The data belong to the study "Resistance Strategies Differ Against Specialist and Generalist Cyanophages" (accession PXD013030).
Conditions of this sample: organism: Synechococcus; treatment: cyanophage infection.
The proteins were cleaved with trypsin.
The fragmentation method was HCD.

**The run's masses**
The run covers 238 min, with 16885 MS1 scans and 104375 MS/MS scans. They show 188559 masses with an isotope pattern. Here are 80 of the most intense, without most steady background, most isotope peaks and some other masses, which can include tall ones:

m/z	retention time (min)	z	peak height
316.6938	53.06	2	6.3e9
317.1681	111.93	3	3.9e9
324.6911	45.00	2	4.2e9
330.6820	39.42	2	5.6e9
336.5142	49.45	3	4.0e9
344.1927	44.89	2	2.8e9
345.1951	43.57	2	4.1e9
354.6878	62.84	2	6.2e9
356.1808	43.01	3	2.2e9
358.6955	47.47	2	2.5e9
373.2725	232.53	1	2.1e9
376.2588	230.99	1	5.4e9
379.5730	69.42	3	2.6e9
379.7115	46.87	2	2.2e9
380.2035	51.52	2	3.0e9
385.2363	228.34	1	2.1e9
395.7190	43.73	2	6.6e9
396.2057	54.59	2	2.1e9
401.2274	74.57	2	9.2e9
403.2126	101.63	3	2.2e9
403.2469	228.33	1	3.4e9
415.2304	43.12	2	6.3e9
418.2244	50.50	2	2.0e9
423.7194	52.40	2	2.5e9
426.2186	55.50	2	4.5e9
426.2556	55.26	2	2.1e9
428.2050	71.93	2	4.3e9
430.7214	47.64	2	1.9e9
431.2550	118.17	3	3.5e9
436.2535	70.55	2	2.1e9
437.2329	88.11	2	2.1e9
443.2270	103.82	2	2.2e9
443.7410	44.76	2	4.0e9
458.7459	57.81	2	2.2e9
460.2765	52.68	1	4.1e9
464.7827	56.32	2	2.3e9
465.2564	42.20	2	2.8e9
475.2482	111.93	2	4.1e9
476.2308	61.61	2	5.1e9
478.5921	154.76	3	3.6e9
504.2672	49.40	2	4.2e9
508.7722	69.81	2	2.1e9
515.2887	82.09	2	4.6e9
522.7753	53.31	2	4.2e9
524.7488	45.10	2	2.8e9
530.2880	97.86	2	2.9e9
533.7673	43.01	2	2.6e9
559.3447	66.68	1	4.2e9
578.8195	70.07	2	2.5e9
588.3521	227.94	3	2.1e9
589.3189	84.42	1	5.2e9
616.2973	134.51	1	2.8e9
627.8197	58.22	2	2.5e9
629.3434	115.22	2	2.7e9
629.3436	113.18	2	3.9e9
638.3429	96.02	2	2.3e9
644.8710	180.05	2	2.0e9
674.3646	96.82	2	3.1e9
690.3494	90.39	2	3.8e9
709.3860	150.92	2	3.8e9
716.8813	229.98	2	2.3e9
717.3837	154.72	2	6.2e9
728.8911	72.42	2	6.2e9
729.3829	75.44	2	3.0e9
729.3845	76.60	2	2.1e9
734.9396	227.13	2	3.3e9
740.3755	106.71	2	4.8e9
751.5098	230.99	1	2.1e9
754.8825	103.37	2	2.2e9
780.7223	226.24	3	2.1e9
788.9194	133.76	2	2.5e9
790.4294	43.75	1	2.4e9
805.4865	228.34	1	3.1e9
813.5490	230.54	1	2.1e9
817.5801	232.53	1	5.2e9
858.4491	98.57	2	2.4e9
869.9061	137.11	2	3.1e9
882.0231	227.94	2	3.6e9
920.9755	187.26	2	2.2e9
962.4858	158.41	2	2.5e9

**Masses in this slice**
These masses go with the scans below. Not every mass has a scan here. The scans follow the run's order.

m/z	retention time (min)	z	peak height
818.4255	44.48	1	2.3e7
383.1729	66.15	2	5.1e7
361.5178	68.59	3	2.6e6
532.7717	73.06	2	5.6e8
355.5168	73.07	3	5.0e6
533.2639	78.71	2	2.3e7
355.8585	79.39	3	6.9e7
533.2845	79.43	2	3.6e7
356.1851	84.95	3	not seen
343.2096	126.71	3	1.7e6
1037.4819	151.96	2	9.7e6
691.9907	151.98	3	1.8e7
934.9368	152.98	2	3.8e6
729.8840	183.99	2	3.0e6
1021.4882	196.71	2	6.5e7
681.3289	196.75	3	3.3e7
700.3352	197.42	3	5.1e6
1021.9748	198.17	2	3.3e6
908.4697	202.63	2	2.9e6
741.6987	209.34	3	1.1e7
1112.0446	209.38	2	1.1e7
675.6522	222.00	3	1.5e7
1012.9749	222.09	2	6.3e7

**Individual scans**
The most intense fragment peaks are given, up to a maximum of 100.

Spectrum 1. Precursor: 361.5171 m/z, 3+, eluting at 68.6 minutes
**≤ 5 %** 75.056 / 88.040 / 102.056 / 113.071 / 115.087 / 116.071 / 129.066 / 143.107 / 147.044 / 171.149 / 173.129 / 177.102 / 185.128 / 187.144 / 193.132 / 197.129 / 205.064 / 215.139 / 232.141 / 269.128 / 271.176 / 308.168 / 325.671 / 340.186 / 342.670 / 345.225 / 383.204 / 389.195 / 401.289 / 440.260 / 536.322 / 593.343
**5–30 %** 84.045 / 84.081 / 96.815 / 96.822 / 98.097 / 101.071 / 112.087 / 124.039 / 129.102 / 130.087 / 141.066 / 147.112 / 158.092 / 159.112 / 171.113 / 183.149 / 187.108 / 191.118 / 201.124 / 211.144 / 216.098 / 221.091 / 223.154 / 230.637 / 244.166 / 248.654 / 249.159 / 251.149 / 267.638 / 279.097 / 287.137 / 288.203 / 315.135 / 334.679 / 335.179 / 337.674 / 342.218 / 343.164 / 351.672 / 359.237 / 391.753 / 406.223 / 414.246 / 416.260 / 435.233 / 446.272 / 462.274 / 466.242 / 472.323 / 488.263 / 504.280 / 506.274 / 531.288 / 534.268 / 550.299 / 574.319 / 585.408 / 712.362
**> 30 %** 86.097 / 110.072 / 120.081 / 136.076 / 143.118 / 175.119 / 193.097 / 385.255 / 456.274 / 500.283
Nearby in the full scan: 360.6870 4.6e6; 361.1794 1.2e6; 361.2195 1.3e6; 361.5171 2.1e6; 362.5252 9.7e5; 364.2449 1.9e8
Hits:
1. GM(ox)LPHN(deam)ALGR [good]
Peak annotations: immonium L/I 86.097, immonium H 110.072, immonium R-NH3 112.087, b2-CH4SO 141.066, y1-NH3 158.092, y1 175.119, b2 205.064, y2 232.141, y6^2 334.679, p-CH4SO^3 340.186, y3 345.225, y7^2 383.204, y4 416.260, b5-CH4SO 488.263, y5 531.288

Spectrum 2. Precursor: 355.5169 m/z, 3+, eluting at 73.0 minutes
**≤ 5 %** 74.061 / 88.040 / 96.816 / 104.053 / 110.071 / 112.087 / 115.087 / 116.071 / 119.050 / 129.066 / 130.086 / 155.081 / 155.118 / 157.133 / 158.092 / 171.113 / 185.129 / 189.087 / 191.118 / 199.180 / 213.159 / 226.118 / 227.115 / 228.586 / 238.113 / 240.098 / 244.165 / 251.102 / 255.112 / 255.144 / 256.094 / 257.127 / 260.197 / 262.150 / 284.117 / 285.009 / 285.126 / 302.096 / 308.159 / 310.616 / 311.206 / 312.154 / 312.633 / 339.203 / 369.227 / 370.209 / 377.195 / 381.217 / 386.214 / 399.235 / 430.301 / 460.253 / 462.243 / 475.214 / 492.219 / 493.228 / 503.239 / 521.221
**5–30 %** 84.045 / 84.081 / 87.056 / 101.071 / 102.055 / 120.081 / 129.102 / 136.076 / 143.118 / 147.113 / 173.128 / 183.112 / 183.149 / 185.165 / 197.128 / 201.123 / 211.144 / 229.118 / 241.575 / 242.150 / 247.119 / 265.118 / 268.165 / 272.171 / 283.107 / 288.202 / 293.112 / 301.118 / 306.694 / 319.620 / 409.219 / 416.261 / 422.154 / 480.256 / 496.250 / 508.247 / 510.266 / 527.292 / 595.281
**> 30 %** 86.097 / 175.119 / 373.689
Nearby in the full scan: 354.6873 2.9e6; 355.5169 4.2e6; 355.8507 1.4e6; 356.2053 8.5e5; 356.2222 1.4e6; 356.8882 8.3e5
Hits:
1. YEEVQQLR [firm]
Peak annotations: immonium E-H2O 84.045, immonium L/I 86.097, immonium Q 101.071, immonium E 102.055, immonium R-NH3 112.087, immonium Y 136.076, y1-NH3 158.092, y1 175.119, a2 265.118, y2 288.202, b2 293.112, internal-QQL 370.209, y3-NH3 399.235, y3 416.261, b3 422.154, a4 493.228, b4 521.221, y4-NH3 527.292

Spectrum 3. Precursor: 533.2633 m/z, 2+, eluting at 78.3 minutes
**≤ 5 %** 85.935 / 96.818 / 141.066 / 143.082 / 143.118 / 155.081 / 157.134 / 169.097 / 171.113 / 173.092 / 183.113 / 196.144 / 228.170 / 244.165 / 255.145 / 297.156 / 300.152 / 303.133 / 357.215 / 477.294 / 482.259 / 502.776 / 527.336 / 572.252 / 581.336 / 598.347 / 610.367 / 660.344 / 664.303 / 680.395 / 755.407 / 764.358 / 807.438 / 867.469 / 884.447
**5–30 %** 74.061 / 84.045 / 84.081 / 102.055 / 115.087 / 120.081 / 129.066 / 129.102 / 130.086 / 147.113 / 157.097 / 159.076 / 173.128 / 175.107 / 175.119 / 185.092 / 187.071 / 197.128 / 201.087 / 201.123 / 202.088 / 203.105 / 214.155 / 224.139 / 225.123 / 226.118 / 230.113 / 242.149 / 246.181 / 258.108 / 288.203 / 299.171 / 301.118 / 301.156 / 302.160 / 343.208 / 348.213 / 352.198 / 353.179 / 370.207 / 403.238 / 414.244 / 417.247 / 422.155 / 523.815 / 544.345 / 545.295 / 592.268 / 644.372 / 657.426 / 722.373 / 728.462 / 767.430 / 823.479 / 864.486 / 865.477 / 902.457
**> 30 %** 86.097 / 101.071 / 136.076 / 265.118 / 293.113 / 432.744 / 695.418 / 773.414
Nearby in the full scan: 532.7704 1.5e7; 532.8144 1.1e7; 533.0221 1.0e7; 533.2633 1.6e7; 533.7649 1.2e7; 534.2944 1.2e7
Compared with scan 2, the neutral mass is about 0.98 Da heavier. Recurring here: that scan's b2, b3, y1 and y2. Shifted by that mass: that scan's y3 to 417.247.
Hits:
1. YEEVQQ(deam)LR [good]
2. YEEVQ(deam)QLR [speculative]
These differ only in where the modification sits.
Peak annotations (first sequence): immonium E-H2O 84.045, immonium L/I 86.097, immonium Q 101.071, immonium E 102.055, immonium Y 136.076, y1 175.119, a2 265.118, y2 288.203, b2 293.113, y3 417.247, b3 422.155, y5 644.372, y6-H2O 755.407, y6 773.414, y7-H2O 884.447, y7 902.457

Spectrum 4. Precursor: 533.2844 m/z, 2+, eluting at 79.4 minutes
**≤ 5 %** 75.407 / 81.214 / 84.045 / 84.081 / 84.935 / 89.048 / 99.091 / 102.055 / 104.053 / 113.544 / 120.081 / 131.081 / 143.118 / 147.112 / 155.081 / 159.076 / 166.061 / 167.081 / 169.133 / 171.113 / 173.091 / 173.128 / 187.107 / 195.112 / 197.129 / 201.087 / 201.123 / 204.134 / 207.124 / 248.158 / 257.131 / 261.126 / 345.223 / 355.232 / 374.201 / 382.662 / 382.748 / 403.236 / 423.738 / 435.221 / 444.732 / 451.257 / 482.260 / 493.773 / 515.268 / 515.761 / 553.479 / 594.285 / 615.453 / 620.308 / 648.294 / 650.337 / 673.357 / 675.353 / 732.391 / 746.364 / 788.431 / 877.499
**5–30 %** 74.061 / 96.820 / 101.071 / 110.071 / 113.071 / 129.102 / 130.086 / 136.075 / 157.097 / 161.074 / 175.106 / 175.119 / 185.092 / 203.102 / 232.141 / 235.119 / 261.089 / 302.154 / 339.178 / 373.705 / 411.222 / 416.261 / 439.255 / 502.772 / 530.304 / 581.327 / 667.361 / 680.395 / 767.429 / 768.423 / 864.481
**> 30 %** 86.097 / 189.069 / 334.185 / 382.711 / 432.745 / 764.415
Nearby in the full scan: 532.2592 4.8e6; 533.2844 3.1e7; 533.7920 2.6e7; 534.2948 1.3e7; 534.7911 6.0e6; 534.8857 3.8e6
Relative to scan 1, this peptide measures about 16.98 Da lighter. Recurring here: that scan's y1, y2, y3 and y4.
Hits:
1. GMLPHNALGR [firm]
Peak annotations: immonium L/I 86.097, immonium M 104.053, immonium H 110.071, internal-LG-CO 143.118, a2 161.074, internal-LG 171.113, y1 175.119, b2 189.069, internal-PH-CO 207.124, y2 232.141, internal-PH 235.119, b3 302.154, y6^2 334.185, y3 345.223, y7-NH3^2 374.201, y7^2 382.711, y4 416.261, y8^2 439.255, y5 530.304, y6-NH3 650.337, y6 667.361, y7 764.415, y8 877.499
Apparently also in the isolation window: TTPSVVAYTK (2+), giving y1 147.112, b2 203.102, y2 248.158, y3 411.222, y4 482.260, y5 581.327, y6 680.395, y7 767.429, y8 864.481

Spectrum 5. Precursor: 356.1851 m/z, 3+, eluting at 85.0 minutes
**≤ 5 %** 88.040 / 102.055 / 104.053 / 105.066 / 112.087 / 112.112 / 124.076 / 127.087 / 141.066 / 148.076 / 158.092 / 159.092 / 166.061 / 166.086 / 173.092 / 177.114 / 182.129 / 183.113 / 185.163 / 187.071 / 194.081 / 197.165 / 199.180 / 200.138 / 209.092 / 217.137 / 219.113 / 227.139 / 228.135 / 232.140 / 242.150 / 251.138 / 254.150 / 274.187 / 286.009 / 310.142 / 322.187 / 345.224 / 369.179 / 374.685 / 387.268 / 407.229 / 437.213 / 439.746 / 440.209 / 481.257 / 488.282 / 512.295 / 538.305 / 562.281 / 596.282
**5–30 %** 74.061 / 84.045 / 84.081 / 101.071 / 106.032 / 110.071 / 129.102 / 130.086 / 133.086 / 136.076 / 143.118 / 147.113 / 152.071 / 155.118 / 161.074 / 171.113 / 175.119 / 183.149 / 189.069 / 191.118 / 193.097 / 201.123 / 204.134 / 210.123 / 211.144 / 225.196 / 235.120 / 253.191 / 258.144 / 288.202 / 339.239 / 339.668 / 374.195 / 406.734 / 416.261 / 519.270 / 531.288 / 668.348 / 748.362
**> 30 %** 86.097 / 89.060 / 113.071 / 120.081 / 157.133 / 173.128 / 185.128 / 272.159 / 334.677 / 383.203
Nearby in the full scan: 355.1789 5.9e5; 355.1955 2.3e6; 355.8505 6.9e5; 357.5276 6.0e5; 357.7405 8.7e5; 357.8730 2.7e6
Relative to scan 4, the neutral mass is about 0.98 Da heavier. The peaks in common include that scan's b2, y1, y2, y3 and y4. Moved by the same mass, divided by the ion's charge: that scan's y5 to 531.288, y6 to 668.348, y6^2 to 334.677, y7^2 to 383.203, y8^2 to 439.746.
Hits:
1. GMLPHN(deam)ALGR [firm]
Peak annotations: immonium L/I 86.097, immonium M 104.053, immonium H 110.071, immonium R-NH3 112.087, y1-NH3 158.092, a2 161.074, y1 175.119, b2 189.069, y2 232.140, internal-ALG 242.150, y6^2 334.677, y3 345.224, y7^2 383.203, y4 416.261, internal-HN(deam)AL 437.213, y8^2 439.746, y5 531.288, y6 668.348

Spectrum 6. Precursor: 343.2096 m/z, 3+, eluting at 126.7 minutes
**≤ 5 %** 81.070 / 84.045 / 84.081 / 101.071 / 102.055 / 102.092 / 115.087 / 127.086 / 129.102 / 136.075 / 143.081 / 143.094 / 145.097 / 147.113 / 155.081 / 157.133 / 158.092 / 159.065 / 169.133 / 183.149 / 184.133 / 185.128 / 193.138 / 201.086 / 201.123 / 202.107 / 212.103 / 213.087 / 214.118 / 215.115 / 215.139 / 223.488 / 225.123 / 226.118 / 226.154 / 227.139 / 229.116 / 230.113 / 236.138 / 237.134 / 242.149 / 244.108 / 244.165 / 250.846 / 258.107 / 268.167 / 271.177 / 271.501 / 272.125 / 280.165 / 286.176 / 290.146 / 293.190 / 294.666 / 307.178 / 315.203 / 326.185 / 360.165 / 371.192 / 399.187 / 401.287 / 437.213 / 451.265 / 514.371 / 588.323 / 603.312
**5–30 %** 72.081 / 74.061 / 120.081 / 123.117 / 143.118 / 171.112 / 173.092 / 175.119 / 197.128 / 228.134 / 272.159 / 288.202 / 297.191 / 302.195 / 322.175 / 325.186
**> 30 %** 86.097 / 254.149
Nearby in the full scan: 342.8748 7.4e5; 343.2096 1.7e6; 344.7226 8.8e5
Hits:
1. SDTLPLLLR [firm]
Peak annotations: immonium T 74.061, immonium L/I 86.097, y1-NH3 158.092, y1 175.119, y2-NH3 271.177, y2 288.202, b4-H2O 399.187, y3 401.287, y4 514.371

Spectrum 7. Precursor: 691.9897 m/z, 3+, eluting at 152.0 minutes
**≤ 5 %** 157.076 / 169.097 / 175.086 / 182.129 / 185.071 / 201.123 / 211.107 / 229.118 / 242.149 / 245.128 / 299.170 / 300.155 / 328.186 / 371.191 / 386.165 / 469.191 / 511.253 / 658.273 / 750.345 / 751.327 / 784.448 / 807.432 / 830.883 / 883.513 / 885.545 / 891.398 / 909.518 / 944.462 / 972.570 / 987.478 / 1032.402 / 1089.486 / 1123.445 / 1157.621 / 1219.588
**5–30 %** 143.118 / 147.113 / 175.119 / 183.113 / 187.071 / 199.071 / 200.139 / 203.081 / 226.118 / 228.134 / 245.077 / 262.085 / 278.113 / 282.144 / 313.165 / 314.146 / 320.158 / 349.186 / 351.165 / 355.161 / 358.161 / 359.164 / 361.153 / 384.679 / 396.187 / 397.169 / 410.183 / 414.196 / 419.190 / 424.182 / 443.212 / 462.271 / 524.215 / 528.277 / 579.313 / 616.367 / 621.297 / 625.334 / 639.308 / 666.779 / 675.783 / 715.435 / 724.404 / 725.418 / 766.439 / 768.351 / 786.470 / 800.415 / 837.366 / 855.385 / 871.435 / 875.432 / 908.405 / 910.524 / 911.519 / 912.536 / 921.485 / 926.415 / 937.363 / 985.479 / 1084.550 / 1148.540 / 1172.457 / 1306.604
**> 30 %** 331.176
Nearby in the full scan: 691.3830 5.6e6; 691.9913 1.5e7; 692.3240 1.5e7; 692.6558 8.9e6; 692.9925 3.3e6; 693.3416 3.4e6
Hits:
1. QVADPQESAYNM(ox)VYLW(ox)K [good]
Peak annotations: y1 147.113, a2 200.139, b2-NH3 211.107, b2 228.134, b3-NH3 282.144, b3 299.170, y2-H2O 331.176, y2 349.186, internal-PQE 355.161, internal-NM(ox)V 361.153, b4-H2O 396.187, b4-NH3 397.169, b4 414.196, y3 462.271, b5 511.253, internal-YNM(ox)V 524.215, b6-H2O 621.297, y4 625.334, b6 639.308, y5 724.404, b7-H2O 750.345, b7-NH3 751.327, b7 768.351, y13^2 830.883, b8-H2O 837.366, b8 855.385, y6 871.435, b9-H2O 908.405, y7-CH4SO 921.485, b9 926.415, y7 985.479, y8-CH4SO 1084.550, b10 1089.486, y8 1148.540, y9 1219.588, y10 1306.604

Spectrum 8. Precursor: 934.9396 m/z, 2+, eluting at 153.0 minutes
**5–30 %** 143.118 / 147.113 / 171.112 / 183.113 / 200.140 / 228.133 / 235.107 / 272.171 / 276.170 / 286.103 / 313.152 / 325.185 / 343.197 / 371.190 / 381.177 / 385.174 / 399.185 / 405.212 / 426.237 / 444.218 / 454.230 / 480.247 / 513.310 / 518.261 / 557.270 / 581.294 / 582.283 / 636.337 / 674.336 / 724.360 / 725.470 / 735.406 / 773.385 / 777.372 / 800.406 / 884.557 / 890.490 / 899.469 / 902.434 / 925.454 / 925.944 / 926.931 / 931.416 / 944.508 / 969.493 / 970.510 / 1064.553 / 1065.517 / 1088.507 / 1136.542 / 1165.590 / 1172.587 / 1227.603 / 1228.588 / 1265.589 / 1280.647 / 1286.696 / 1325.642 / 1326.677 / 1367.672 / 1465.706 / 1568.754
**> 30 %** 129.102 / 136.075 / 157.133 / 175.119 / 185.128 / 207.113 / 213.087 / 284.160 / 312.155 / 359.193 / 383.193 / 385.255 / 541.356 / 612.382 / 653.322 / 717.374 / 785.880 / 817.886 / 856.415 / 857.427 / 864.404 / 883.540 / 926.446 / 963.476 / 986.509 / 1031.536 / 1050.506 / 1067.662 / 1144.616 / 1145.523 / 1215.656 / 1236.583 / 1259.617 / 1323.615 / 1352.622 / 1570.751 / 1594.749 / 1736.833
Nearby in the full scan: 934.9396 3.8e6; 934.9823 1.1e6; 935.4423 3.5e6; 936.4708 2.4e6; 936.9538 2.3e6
Hits:
1. AYPDVSWSVM(ox)GM(ox)QPLR [firm]
Peak annotations: immonium Y 136.075, y1 175.119, a2 207.113, b2 235.107, internal-PDV 312.155, y3 385.255, internal-PDVS 399.185, y4 513.310, y6 717.374, y14-CH4SO^2 785.880, y7-CH4SO 800.406, y14^2 817.886, y7 864.404, y8-CH4SO 899.469, y8 963.476, y9-CH4SO 986.509, y9 1050.506, b10-CH4SO 1088.507, b11-CH4SO 1145.523, y10-CH4SO 1172.587, y10 1236.583, y11-CH4SO 1259.617, y11 1323.615

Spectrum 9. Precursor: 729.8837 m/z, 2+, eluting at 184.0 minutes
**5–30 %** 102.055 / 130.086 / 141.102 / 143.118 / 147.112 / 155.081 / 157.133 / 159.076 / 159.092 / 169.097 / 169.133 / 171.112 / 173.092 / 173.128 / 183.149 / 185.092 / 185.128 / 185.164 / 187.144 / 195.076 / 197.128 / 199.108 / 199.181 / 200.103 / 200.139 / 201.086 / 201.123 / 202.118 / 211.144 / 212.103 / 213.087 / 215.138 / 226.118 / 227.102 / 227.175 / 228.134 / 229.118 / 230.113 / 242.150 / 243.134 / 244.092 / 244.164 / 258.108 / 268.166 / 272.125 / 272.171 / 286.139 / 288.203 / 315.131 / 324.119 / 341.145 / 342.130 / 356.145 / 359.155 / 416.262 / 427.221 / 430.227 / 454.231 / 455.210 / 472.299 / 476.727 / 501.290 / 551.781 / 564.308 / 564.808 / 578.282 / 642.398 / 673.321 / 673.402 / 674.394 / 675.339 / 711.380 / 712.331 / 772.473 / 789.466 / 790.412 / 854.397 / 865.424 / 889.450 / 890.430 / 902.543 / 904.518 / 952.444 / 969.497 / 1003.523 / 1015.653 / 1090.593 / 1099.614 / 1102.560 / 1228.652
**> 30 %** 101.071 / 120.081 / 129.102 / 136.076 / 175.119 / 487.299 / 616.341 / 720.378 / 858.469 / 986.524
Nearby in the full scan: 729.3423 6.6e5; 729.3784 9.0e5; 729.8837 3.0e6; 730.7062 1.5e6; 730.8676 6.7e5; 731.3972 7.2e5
Hits:
1. QTELQELEAQLR isolated at M+1 [firm]
Peak annotations: a1 101.071, immonium E 102.055, y1 175.119, a2 202.118, b2-H2O 212.103, b2-NH3 213.087, b2 230.113, y2 288.203, b3-H2O 341.145, b3-NH3 342.130, b3 359.155, y3 416.262, b4-H2O 454.231, b4-NH3 455.210, y4 487.299, y5 616.341, p-H2O^2 720.378, y7 858.469, y8-NH3 969.497, y8 986.524, y9 1099.614, y10 1228.652

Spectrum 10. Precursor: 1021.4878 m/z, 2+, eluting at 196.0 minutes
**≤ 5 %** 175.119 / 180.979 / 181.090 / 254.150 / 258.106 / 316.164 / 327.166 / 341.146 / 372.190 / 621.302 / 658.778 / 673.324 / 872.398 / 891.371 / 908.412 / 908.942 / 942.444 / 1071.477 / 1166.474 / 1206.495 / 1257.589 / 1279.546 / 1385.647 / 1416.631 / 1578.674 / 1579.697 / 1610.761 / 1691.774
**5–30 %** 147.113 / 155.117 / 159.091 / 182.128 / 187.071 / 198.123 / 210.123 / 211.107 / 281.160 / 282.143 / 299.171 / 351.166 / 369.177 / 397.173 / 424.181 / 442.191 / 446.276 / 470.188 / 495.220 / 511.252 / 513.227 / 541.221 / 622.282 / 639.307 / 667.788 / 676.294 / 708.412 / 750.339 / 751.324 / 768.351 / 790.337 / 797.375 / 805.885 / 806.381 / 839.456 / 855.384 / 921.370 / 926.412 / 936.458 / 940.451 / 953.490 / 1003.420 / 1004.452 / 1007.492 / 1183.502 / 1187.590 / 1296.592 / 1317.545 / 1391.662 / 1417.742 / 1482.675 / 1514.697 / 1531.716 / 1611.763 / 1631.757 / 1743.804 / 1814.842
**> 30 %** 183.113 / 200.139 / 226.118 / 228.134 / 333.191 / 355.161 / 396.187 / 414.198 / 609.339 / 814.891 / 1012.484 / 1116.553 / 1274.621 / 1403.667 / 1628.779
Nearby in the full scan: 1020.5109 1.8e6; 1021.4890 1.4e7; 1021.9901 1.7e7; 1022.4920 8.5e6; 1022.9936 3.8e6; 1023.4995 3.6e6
Compared with scan 7, this peptide measures about 31.99 Da lighter. Recurring here: scan 7's b3, b4, b5, b6, b7, b8, b9 and y1. Shifted by that mass, divided by the ion's charge: scan 7's y7 to 953.490, y8 to 1116.553, y9 to 1187.590, y10 to 1274.621, y13^2 to 814.891.
Hits:
1. QVADPQESAYNMVYLWK [firm]
Peak annotations: y1 147.113, immonium W 159.091, internal-AD 187.071, internal-PQ-CO 198.123, a2 200.139, b2-H2O 210.123, b2-NH3 211.107, internal-PQ 226.118, b2 228.134, internal-QE 258.106, b3-H2O 281.160, b3-NH3 282.143, b3 299.171, y2-NH3 316.164, y2 333.191, internal-DPQ 341.146, internal-PQE 355.161, b4-H2O 396.187, b4-NH3 397.173, b4 414.198, internal-PQES 442.191, y3 446.276, internal-DPQE 470.188, b5 511.252, internal-PQESA 513.227, y4 609.339, b6-H2O 621.302, b6-NH3 622.282, b6 639.307, internal-PQESAY 676.294, y5 708.412, b7-H2O 750.339, b7-NH3 751.324, b7 768.351, y13-H2O^2 805.885, y13-NH3^2 806.381, y13^2 814.891, b8 855.384, y14^2 872.398, b9-H2O 908.412, b9 926.412, y7-NH3 936.458, y7 953.490, p-H2O^2 1012.484, b10-H2O 1071.477, y8 1116.553, y9 1187.590, y10-NH3 1257.589, y10 1274.621, b12-NH3 1317.545, y11-H2O 1385.647, y11 1403.667, y12-NH3 1514.697, y12 1531.716, b14-H2O 1578.674, y13-H2O 1610.761, y13-NH3 1611.763, y13 1628.779, b15-H2O 1691.774, y14 1743.804, y15 1814.842

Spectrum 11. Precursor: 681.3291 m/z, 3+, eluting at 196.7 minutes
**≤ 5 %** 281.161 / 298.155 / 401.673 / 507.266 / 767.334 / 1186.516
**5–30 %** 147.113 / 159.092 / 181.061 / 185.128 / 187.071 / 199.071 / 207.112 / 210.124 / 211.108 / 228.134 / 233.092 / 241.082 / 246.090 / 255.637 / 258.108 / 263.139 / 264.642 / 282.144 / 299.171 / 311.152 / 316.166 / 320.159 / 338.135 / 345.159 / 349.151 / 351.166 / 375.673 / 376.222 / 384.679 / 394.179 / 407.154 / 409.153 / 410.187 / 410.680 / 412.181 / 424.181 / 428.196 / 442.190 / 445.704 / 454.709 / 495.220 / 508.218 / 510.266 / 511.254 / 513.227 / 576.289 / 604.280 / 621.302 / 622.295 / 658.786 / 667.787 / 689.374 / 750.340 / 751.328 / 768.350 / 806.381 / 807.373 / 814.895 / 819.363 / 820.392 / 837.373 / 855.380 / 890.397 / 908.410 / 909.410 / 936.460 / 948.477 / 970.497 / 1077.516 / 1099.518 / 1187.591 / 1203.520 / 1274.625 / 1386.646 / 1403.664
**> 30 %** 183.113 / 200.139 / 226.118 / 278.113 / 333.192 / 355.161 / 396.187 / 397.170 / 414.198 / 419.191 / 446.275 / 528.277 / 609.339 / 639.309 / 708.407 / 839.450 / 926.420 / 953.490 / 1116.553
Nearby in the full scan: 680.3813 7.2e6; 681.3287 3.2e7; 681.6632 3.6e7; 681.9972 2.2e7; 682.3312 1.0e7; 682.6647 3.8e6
The same neutral mass as scan 10, at another charge. Recurring here: scan 10's y4, y5, y7, y8, y9, y10, y11 and y13^2.
Hits:
1. QVADPQESAYNMVYLWK [firm]
Peak annotations: y1 147.113, immonium W 159.092, internal-AD 187.071, a2 200.139, b2-H2O 210.124, b2-NH3 211.108, internal-PQ 226.118, b2 228.134, internal-NM 246.090, internal-QE 258.108, internal-VY 263.139, internal-YN 278.113, b3-H2O 281.161, b3-NH3 282.144, b3 299.171, y2-NH3 316.166, y2 333.192, internal-NMV 345.159, internal-AYN 349.151, internal-PQE 355.161, internal-VYL 376.222, internal-MVY 394.179, b4-H2O 396.187, b4-NH3 397.170, internal-YNM 409.153, internal-ADPQ 412.181, b4 414.198, internal-PQES 442.190, y3 446.275, internal-MVYL 507.266, internal-YNMV 508.218, b5 511.254, internal-PQESA 513.227, y4 609.339, b6-H2O 621.302, b6 639.309, y5 708.407, b7-H2O 750.340, b7-NH3 751.328, b7 768.350, y13-NH3^2 806.381, y13^2 814.895, b8-H2O 837.373, y6 839.450, b8 855.380, b9-H2O 908.410, b9-H2O M+1 909.410, b9 926.420, y7-NH3 936.460, y7 953.490, y8-NH3 1099.518, y8 1116.553, y9 1187.591, b11 1203.520, y10 1274.625, y11-NH3 1386.646, y11 1403.664

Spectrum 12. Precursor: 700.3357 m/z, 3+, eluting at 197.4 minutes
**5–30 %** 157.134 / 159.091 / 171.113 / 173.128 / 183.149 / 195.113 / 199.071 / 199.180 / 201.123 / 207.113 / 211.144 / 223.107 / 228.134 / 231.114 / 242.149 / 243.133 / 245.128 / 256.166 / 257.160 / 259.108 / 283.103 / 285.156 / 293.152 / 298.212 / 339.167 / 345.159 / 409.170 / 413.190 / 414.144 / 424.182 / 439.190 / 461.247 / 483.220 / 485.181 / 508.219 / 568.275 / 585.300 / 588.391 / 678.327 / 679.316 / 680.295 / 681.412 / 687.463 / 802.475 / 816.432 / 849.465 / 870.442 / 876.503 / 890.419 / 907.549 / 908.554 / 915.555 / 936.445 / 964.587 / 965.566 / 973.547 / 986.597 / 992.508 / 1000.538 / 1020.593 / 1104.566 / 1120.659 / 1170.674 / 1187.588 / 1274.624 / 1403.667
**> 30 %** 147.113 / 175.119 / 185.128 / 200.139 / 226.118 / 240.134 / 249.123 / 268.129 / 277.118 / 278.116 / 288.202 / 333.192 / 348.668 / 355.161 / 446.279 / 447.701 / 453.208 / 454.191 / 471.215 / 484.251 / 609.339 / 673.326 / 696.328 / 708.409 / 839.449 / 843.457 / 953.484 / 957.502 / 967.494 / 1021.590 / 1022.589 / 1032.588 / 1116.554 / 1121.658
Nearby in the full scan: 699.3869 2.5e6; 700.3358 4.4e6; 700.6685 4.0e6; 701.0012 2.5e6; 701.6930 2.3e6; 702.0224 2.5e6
Compared with scan 11, the neutral mass is about 57.02 Da heavier. Recurring here: scan 11's y4, y5, y6, y7, y8, y9, y10 and y11. Shifted by that mass: that scan's b2 to 285.156, b4 to 471.215, b5 to 568.275, b6 to 696.328.
Hits:
1. (cam)-QVADPQESAYNMVYLWK [fair]
Peak annotations: y1 147.113, immonium W 159.091, a2 257.160, b2-NH3 268.129, b2 285.156, y2 333.192, b3-NH3 339.167, internal-NMV 345.159, internal-PQE 355.161, y3 446.279, b4-H2O 453.208, b4-NH3 454.191, b4 471.215, internal-YNMV 508.219, b5 568.275, y4 609.339, b6-H2O 678.327, b6 696.328, y5 708.409, y6 839.449, y7 953.484, y8 1116.554, y9 1187.588, y10 1274.624, y11 1403.667

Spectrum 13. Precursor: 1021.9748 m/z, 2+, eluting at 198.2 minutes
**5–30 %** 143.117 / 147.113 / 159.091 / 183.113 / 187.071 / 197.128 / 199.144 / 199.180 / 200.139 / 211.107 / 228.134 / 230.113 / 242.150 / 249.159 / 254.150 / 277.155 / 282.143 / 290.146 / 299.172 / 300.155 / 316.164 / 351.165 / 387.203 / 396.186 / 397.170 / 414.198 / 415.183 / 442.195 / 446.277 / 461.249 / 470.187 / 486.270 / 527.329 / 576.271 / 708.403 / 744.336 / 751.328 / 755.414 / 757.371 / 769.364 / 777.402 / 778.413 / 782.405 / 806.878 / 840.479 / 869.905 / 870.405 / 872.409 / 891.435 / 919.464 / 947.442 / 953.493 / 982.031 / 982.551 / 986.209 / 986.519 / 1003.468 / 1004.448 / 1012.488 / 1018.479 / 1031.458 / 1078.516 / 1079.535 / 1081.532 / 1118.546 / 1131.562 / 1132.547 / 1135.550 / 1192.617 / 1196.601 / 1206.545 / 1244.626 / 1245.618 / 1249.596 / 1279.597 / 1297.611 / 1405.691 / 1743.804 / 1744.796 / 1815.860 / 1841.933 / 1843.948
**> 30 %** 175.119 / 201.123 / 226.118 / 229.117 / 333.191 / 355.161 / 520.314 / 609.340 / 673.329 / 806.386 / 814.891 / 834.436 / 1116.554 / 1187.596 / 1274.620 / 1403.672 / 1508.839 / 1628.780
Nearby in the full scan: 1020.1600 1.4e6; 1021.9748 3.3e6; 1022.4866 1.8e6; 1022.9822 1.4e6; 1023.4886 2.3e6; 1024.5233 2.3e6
Compared with scan 11, this peptide measures about 0.97 Da heavier. Shared peaks include that scan's y4, y5, y7, y8, y9, y10, y11 and y13^2.
Hits:
1. Q(deam)VADPQESAYNMVYLWK [firm]
Peak annotations: y1 147.113, immonium W 159.091, a2 201.123, b2-H2O 211.107, b2 229.117, b3-H2O 282.143, b3 300.155, y2-NH3 316.164, y2 333.191, internal-PQE 355.161, b4-H2O 397.170, b4 415.183, internal-PQES 442.195, y3 446.277, internal-DPQE 470.187, y4 609.340, y5 708.403, b7-H2O 751.328, y13-NH3^2 806.386, y13^2 814.891, y14^2 872.409, y7 953.493, y8 1116.554, y9 1187.596, y10 1274.620, y11 1403.672, y13 1628.780, y14 1743.804, y14 M+1 1744.796

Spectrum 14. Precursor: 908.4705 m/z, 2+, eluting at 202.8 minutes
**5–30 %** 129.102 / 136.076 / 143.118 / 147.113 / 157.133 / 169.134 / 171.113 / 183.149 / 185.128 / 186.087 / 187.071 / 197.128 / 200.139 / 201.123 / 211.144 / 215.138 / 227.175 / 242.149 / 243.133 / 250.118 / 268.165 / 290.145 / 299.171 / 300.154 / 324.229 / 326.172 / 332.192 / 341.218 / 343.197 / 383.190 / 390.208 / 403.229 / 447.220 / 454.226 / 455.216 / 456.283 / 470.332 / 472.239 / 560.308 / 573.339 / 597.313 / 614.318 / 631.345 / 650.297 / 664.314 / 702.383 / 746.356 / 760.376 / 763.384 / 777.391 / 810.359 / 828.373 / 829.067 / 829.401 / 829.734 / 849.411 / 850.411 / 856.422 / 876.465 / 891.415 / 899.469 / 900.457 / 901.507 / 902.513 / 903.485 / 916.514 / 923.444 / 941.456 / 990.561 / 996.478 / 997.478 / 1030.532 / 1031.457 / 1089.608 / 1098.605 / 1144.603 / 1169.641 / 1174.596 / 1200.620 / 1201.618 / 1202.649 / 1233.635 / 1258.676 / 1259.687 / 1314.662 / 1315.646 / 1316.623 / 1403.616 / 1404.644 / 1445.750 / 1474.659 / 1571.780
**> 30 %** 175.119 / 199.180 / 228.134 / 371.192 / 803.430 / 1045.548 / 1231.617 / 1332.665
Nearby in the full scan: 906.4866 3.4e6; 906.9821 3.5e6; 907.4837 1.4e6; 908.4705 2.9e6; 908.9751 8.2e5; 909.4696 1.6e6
Hits:
1. ALGEITGEELTEAVLDR [firm]
Peak annotations: a2 157.133, y1 175.119, b2 185.128, b3 242.149, y2 290.145, internal-LGE 300.154, a4 343.197, b4 371.192, y3 403.229, y5 573.339, y6 702.383, y7 803.430, p-H2O^2 899.469, y8 916.514, y9 1045.548, y10 1174.596, y11 1231.617, b13 1314.662, y12-NH3 1315.646, y12 1332.665, y13 1445.750

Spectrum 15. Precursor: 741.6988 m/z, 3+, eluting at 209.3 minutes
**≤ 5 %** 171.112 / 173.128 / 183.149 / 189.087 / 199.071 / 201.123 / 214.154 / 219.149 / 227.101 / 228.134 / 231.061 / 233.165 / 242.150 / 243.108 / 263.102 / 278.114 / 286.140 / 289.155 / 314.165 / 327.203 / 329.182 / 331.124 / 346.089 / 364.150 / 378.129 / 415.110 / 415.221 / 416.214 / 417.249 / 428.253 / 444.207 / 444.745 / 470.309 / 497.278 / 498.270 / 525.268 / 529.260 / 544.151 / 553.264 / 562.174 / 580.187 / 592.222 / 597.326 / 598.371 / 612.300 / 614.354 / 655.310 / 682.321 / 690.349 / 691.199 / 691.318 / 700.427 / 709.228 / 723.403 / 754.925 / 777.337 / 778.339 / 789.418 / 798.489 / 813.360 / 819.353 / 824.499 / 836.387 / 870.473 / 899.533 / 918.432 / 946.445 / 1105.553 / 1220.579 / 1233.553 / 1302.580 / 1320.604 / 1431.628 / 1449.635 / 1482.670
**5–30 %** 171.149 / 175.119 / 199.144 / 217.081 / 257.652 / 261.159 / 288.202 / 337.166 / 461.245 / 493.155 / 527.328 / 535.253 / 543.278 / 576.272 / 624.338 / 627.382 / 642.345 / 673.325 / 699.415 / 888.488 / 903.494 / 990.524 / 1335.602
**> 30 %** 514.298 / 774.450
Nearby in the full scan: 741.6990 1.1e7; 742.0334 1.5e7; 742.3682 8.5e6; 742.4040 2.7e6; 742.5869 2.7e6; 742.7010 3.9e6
Hits:
1. VVDTGGLVFDDDSEFLPEIR [firm]
Peak annotations: internal-GL 171.112, a2 171.149, y1 175.119, internal-DT-CO 189.087, internal-DT-H2O 199.071, b2 199.144, internal-DT 217.081, internal-PE 227.101, internal-GGL 228.134, internal-DD 231.061, internal-FL-CO 233.165, y4^2 257.652, internal-FL 261.159, internal-FD 263.102, y2 288.202, internal-GGLV 327.203, internal-TGGL 329.182, internal-DTGG 331.124, internal-DDD 346.089, internal-SEF 364.150, internal-FDD 378.129, b4 415.221, y3 417.249, internal-FDDD 493.155, y4 514.298, b6 529.260, a7 614.354, b7-H2O 624.338, y5 627.382, b7 642.345, b8-H2O 723.403, y6 774.450, b9-H2O 870.473, b9 888.488, y7 903.494, y8 990.524, y9 1105.553, y10 1220.579, b12 1233.553, b13-H2O 1302.580, b13 1320.604, y11 1335.602, b14-H2O 1431.628, b14 1449.635, y12 1482.670

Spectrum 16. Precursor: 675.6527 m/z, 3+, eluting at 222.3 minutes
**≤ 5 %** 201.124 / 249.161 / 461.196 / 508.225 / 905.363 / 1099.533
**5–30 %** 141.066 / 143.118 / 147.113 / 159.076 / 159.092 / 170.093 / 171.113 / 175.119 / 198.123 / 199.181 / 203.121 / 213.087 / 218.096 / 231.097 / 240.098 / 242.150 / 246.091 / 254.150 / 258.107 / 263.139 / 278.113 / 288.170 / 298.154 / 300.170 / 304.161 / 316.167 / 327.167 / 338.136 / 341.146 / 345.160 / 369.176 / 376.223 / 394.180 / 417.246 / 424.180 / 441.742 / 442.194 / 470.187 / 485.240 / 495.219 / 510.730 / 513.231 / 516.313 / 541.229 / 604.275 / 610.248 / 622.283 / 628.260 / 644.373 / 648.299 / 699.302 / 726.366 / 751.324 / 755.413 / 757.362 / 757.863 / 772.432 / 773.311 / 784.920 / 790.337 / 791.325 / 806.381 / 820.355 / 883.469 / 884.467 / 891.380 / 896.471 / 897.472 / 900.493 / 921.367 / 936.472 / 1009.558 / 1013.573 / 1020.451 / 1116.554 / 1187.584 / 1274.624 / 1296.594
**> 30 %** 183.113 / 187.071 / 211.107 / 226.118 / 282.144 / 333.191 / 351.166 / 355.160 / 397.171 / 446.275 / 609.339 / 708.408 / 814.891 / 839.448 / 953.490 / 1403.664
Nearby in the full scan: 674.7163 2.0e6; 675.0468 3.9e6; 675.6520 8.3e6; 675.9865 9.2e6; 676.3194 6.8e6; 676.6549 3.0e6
Compared with scan 10, the neutral mass is about 17.02 Da lighter. Shared peaks include that scan's y4, y5, y7, y8, y9, y10, y11 and y13^2. Shifted by that mass: that scan's b2 to 211.107, b3 to 282.144, b4 to 397.171, b6 to 622.283, b7 to 751.324.
Hits:
1. (pyro)-QVADPQESAYNMVYLWK [firm]
Peak annotations: internal-SA-H2O 141.066, internal-VA-CO 143.118, y1 147.113, internal-SA 159.076, immonium W 159.092, internal-VA 171.113, a2 183.113, internal-AD 187.071, internal-PQ-CO 198.123, b2 211.107, internal-DP 213.087, internal-NM-CO 218.096, internal-PQ 226.118, internal-QE-H2O 240.098, internal-NM 246.091, a3 254.150, internal-QE 258.107, internal-VY 263.139, internal-YN 278.113, b3 282.144, internal-LW 300.170, y2-NH3 316.167, y2 333.191, internal-DPQ 341.146, internal-NMV 345.160, internal-PQE 355.160, a4 369.176, internal-VYL 376.223, internal-MVY 394.180, b4 397.171, internal-PQES 442.194, y3 446.275, internal-DPQE 470.187, internal-YNMV 508.225, internal-PQESA 513.231, b6-H2O 604.275, y4 609.339, b6 622.283, y5 708.408, b7 751.324, y12-H2O^2 757.362, y12-H2O^2 M+1 757.863, y13-NH3^2 806.381, y13^2 814.891, y6 839.448, b9-H2O 891.380, y7 953.490, y8-NH3 1099.533, y8 1116.554, y9 1187.584, y10 1274.624, y11 1403.664

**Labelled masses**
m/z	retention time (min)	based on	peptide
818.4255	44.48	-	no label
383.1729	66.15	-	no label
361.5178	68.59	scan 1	GM(ox)LPHN(deam)ALGR
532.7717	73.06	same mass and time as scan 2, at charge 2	YEEVQQLR
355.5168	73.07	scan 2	YEEVQQLR
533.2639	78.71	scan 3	YEEVQQ(deam)LR (site uncertain)
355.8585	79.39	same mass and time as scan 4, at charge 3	GMLPHNALGR
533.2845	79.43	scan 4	GMLPHNALGR
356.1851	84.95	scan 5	GMLPHN(deam)ALGR
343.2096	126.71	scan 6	SDTLPLLLR
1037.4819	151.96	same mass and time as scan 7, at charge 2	QVADPQESAYNM(ox)VYLW(ox)K
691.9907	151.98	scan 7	QVADPQESAYNM(ox)VYLW(ox)K
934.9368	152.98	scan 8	AYPDVSWSVM(ox)GM(ox)QPLR
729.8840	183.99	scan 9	QTELQELEAQLR isolated at M+1
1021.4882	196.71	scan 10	QVADPQESAYNMVYLWK
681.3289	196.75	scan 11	QVADPQESAYNMVYLWK
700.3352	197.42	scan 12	(cam)-QVADPQESAYNMVYLWK (uncertain)
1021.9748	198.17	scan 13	Q(deam)VADPQESAYNMVYLWK
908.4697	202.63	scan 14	ALGEITGEELTEAVLDR
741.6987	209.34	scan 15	VVDTGGLVFDDDSEFLPEIR
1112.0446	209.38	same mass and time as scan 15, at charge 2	VVDTGGLVFDDDSEFLPEIR
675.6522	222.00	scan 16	(pyro)-QVADPQESAYNMVYLWK
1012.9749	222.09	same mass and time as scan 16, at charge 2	(pyro)-QVADPQESAYNMVYLWK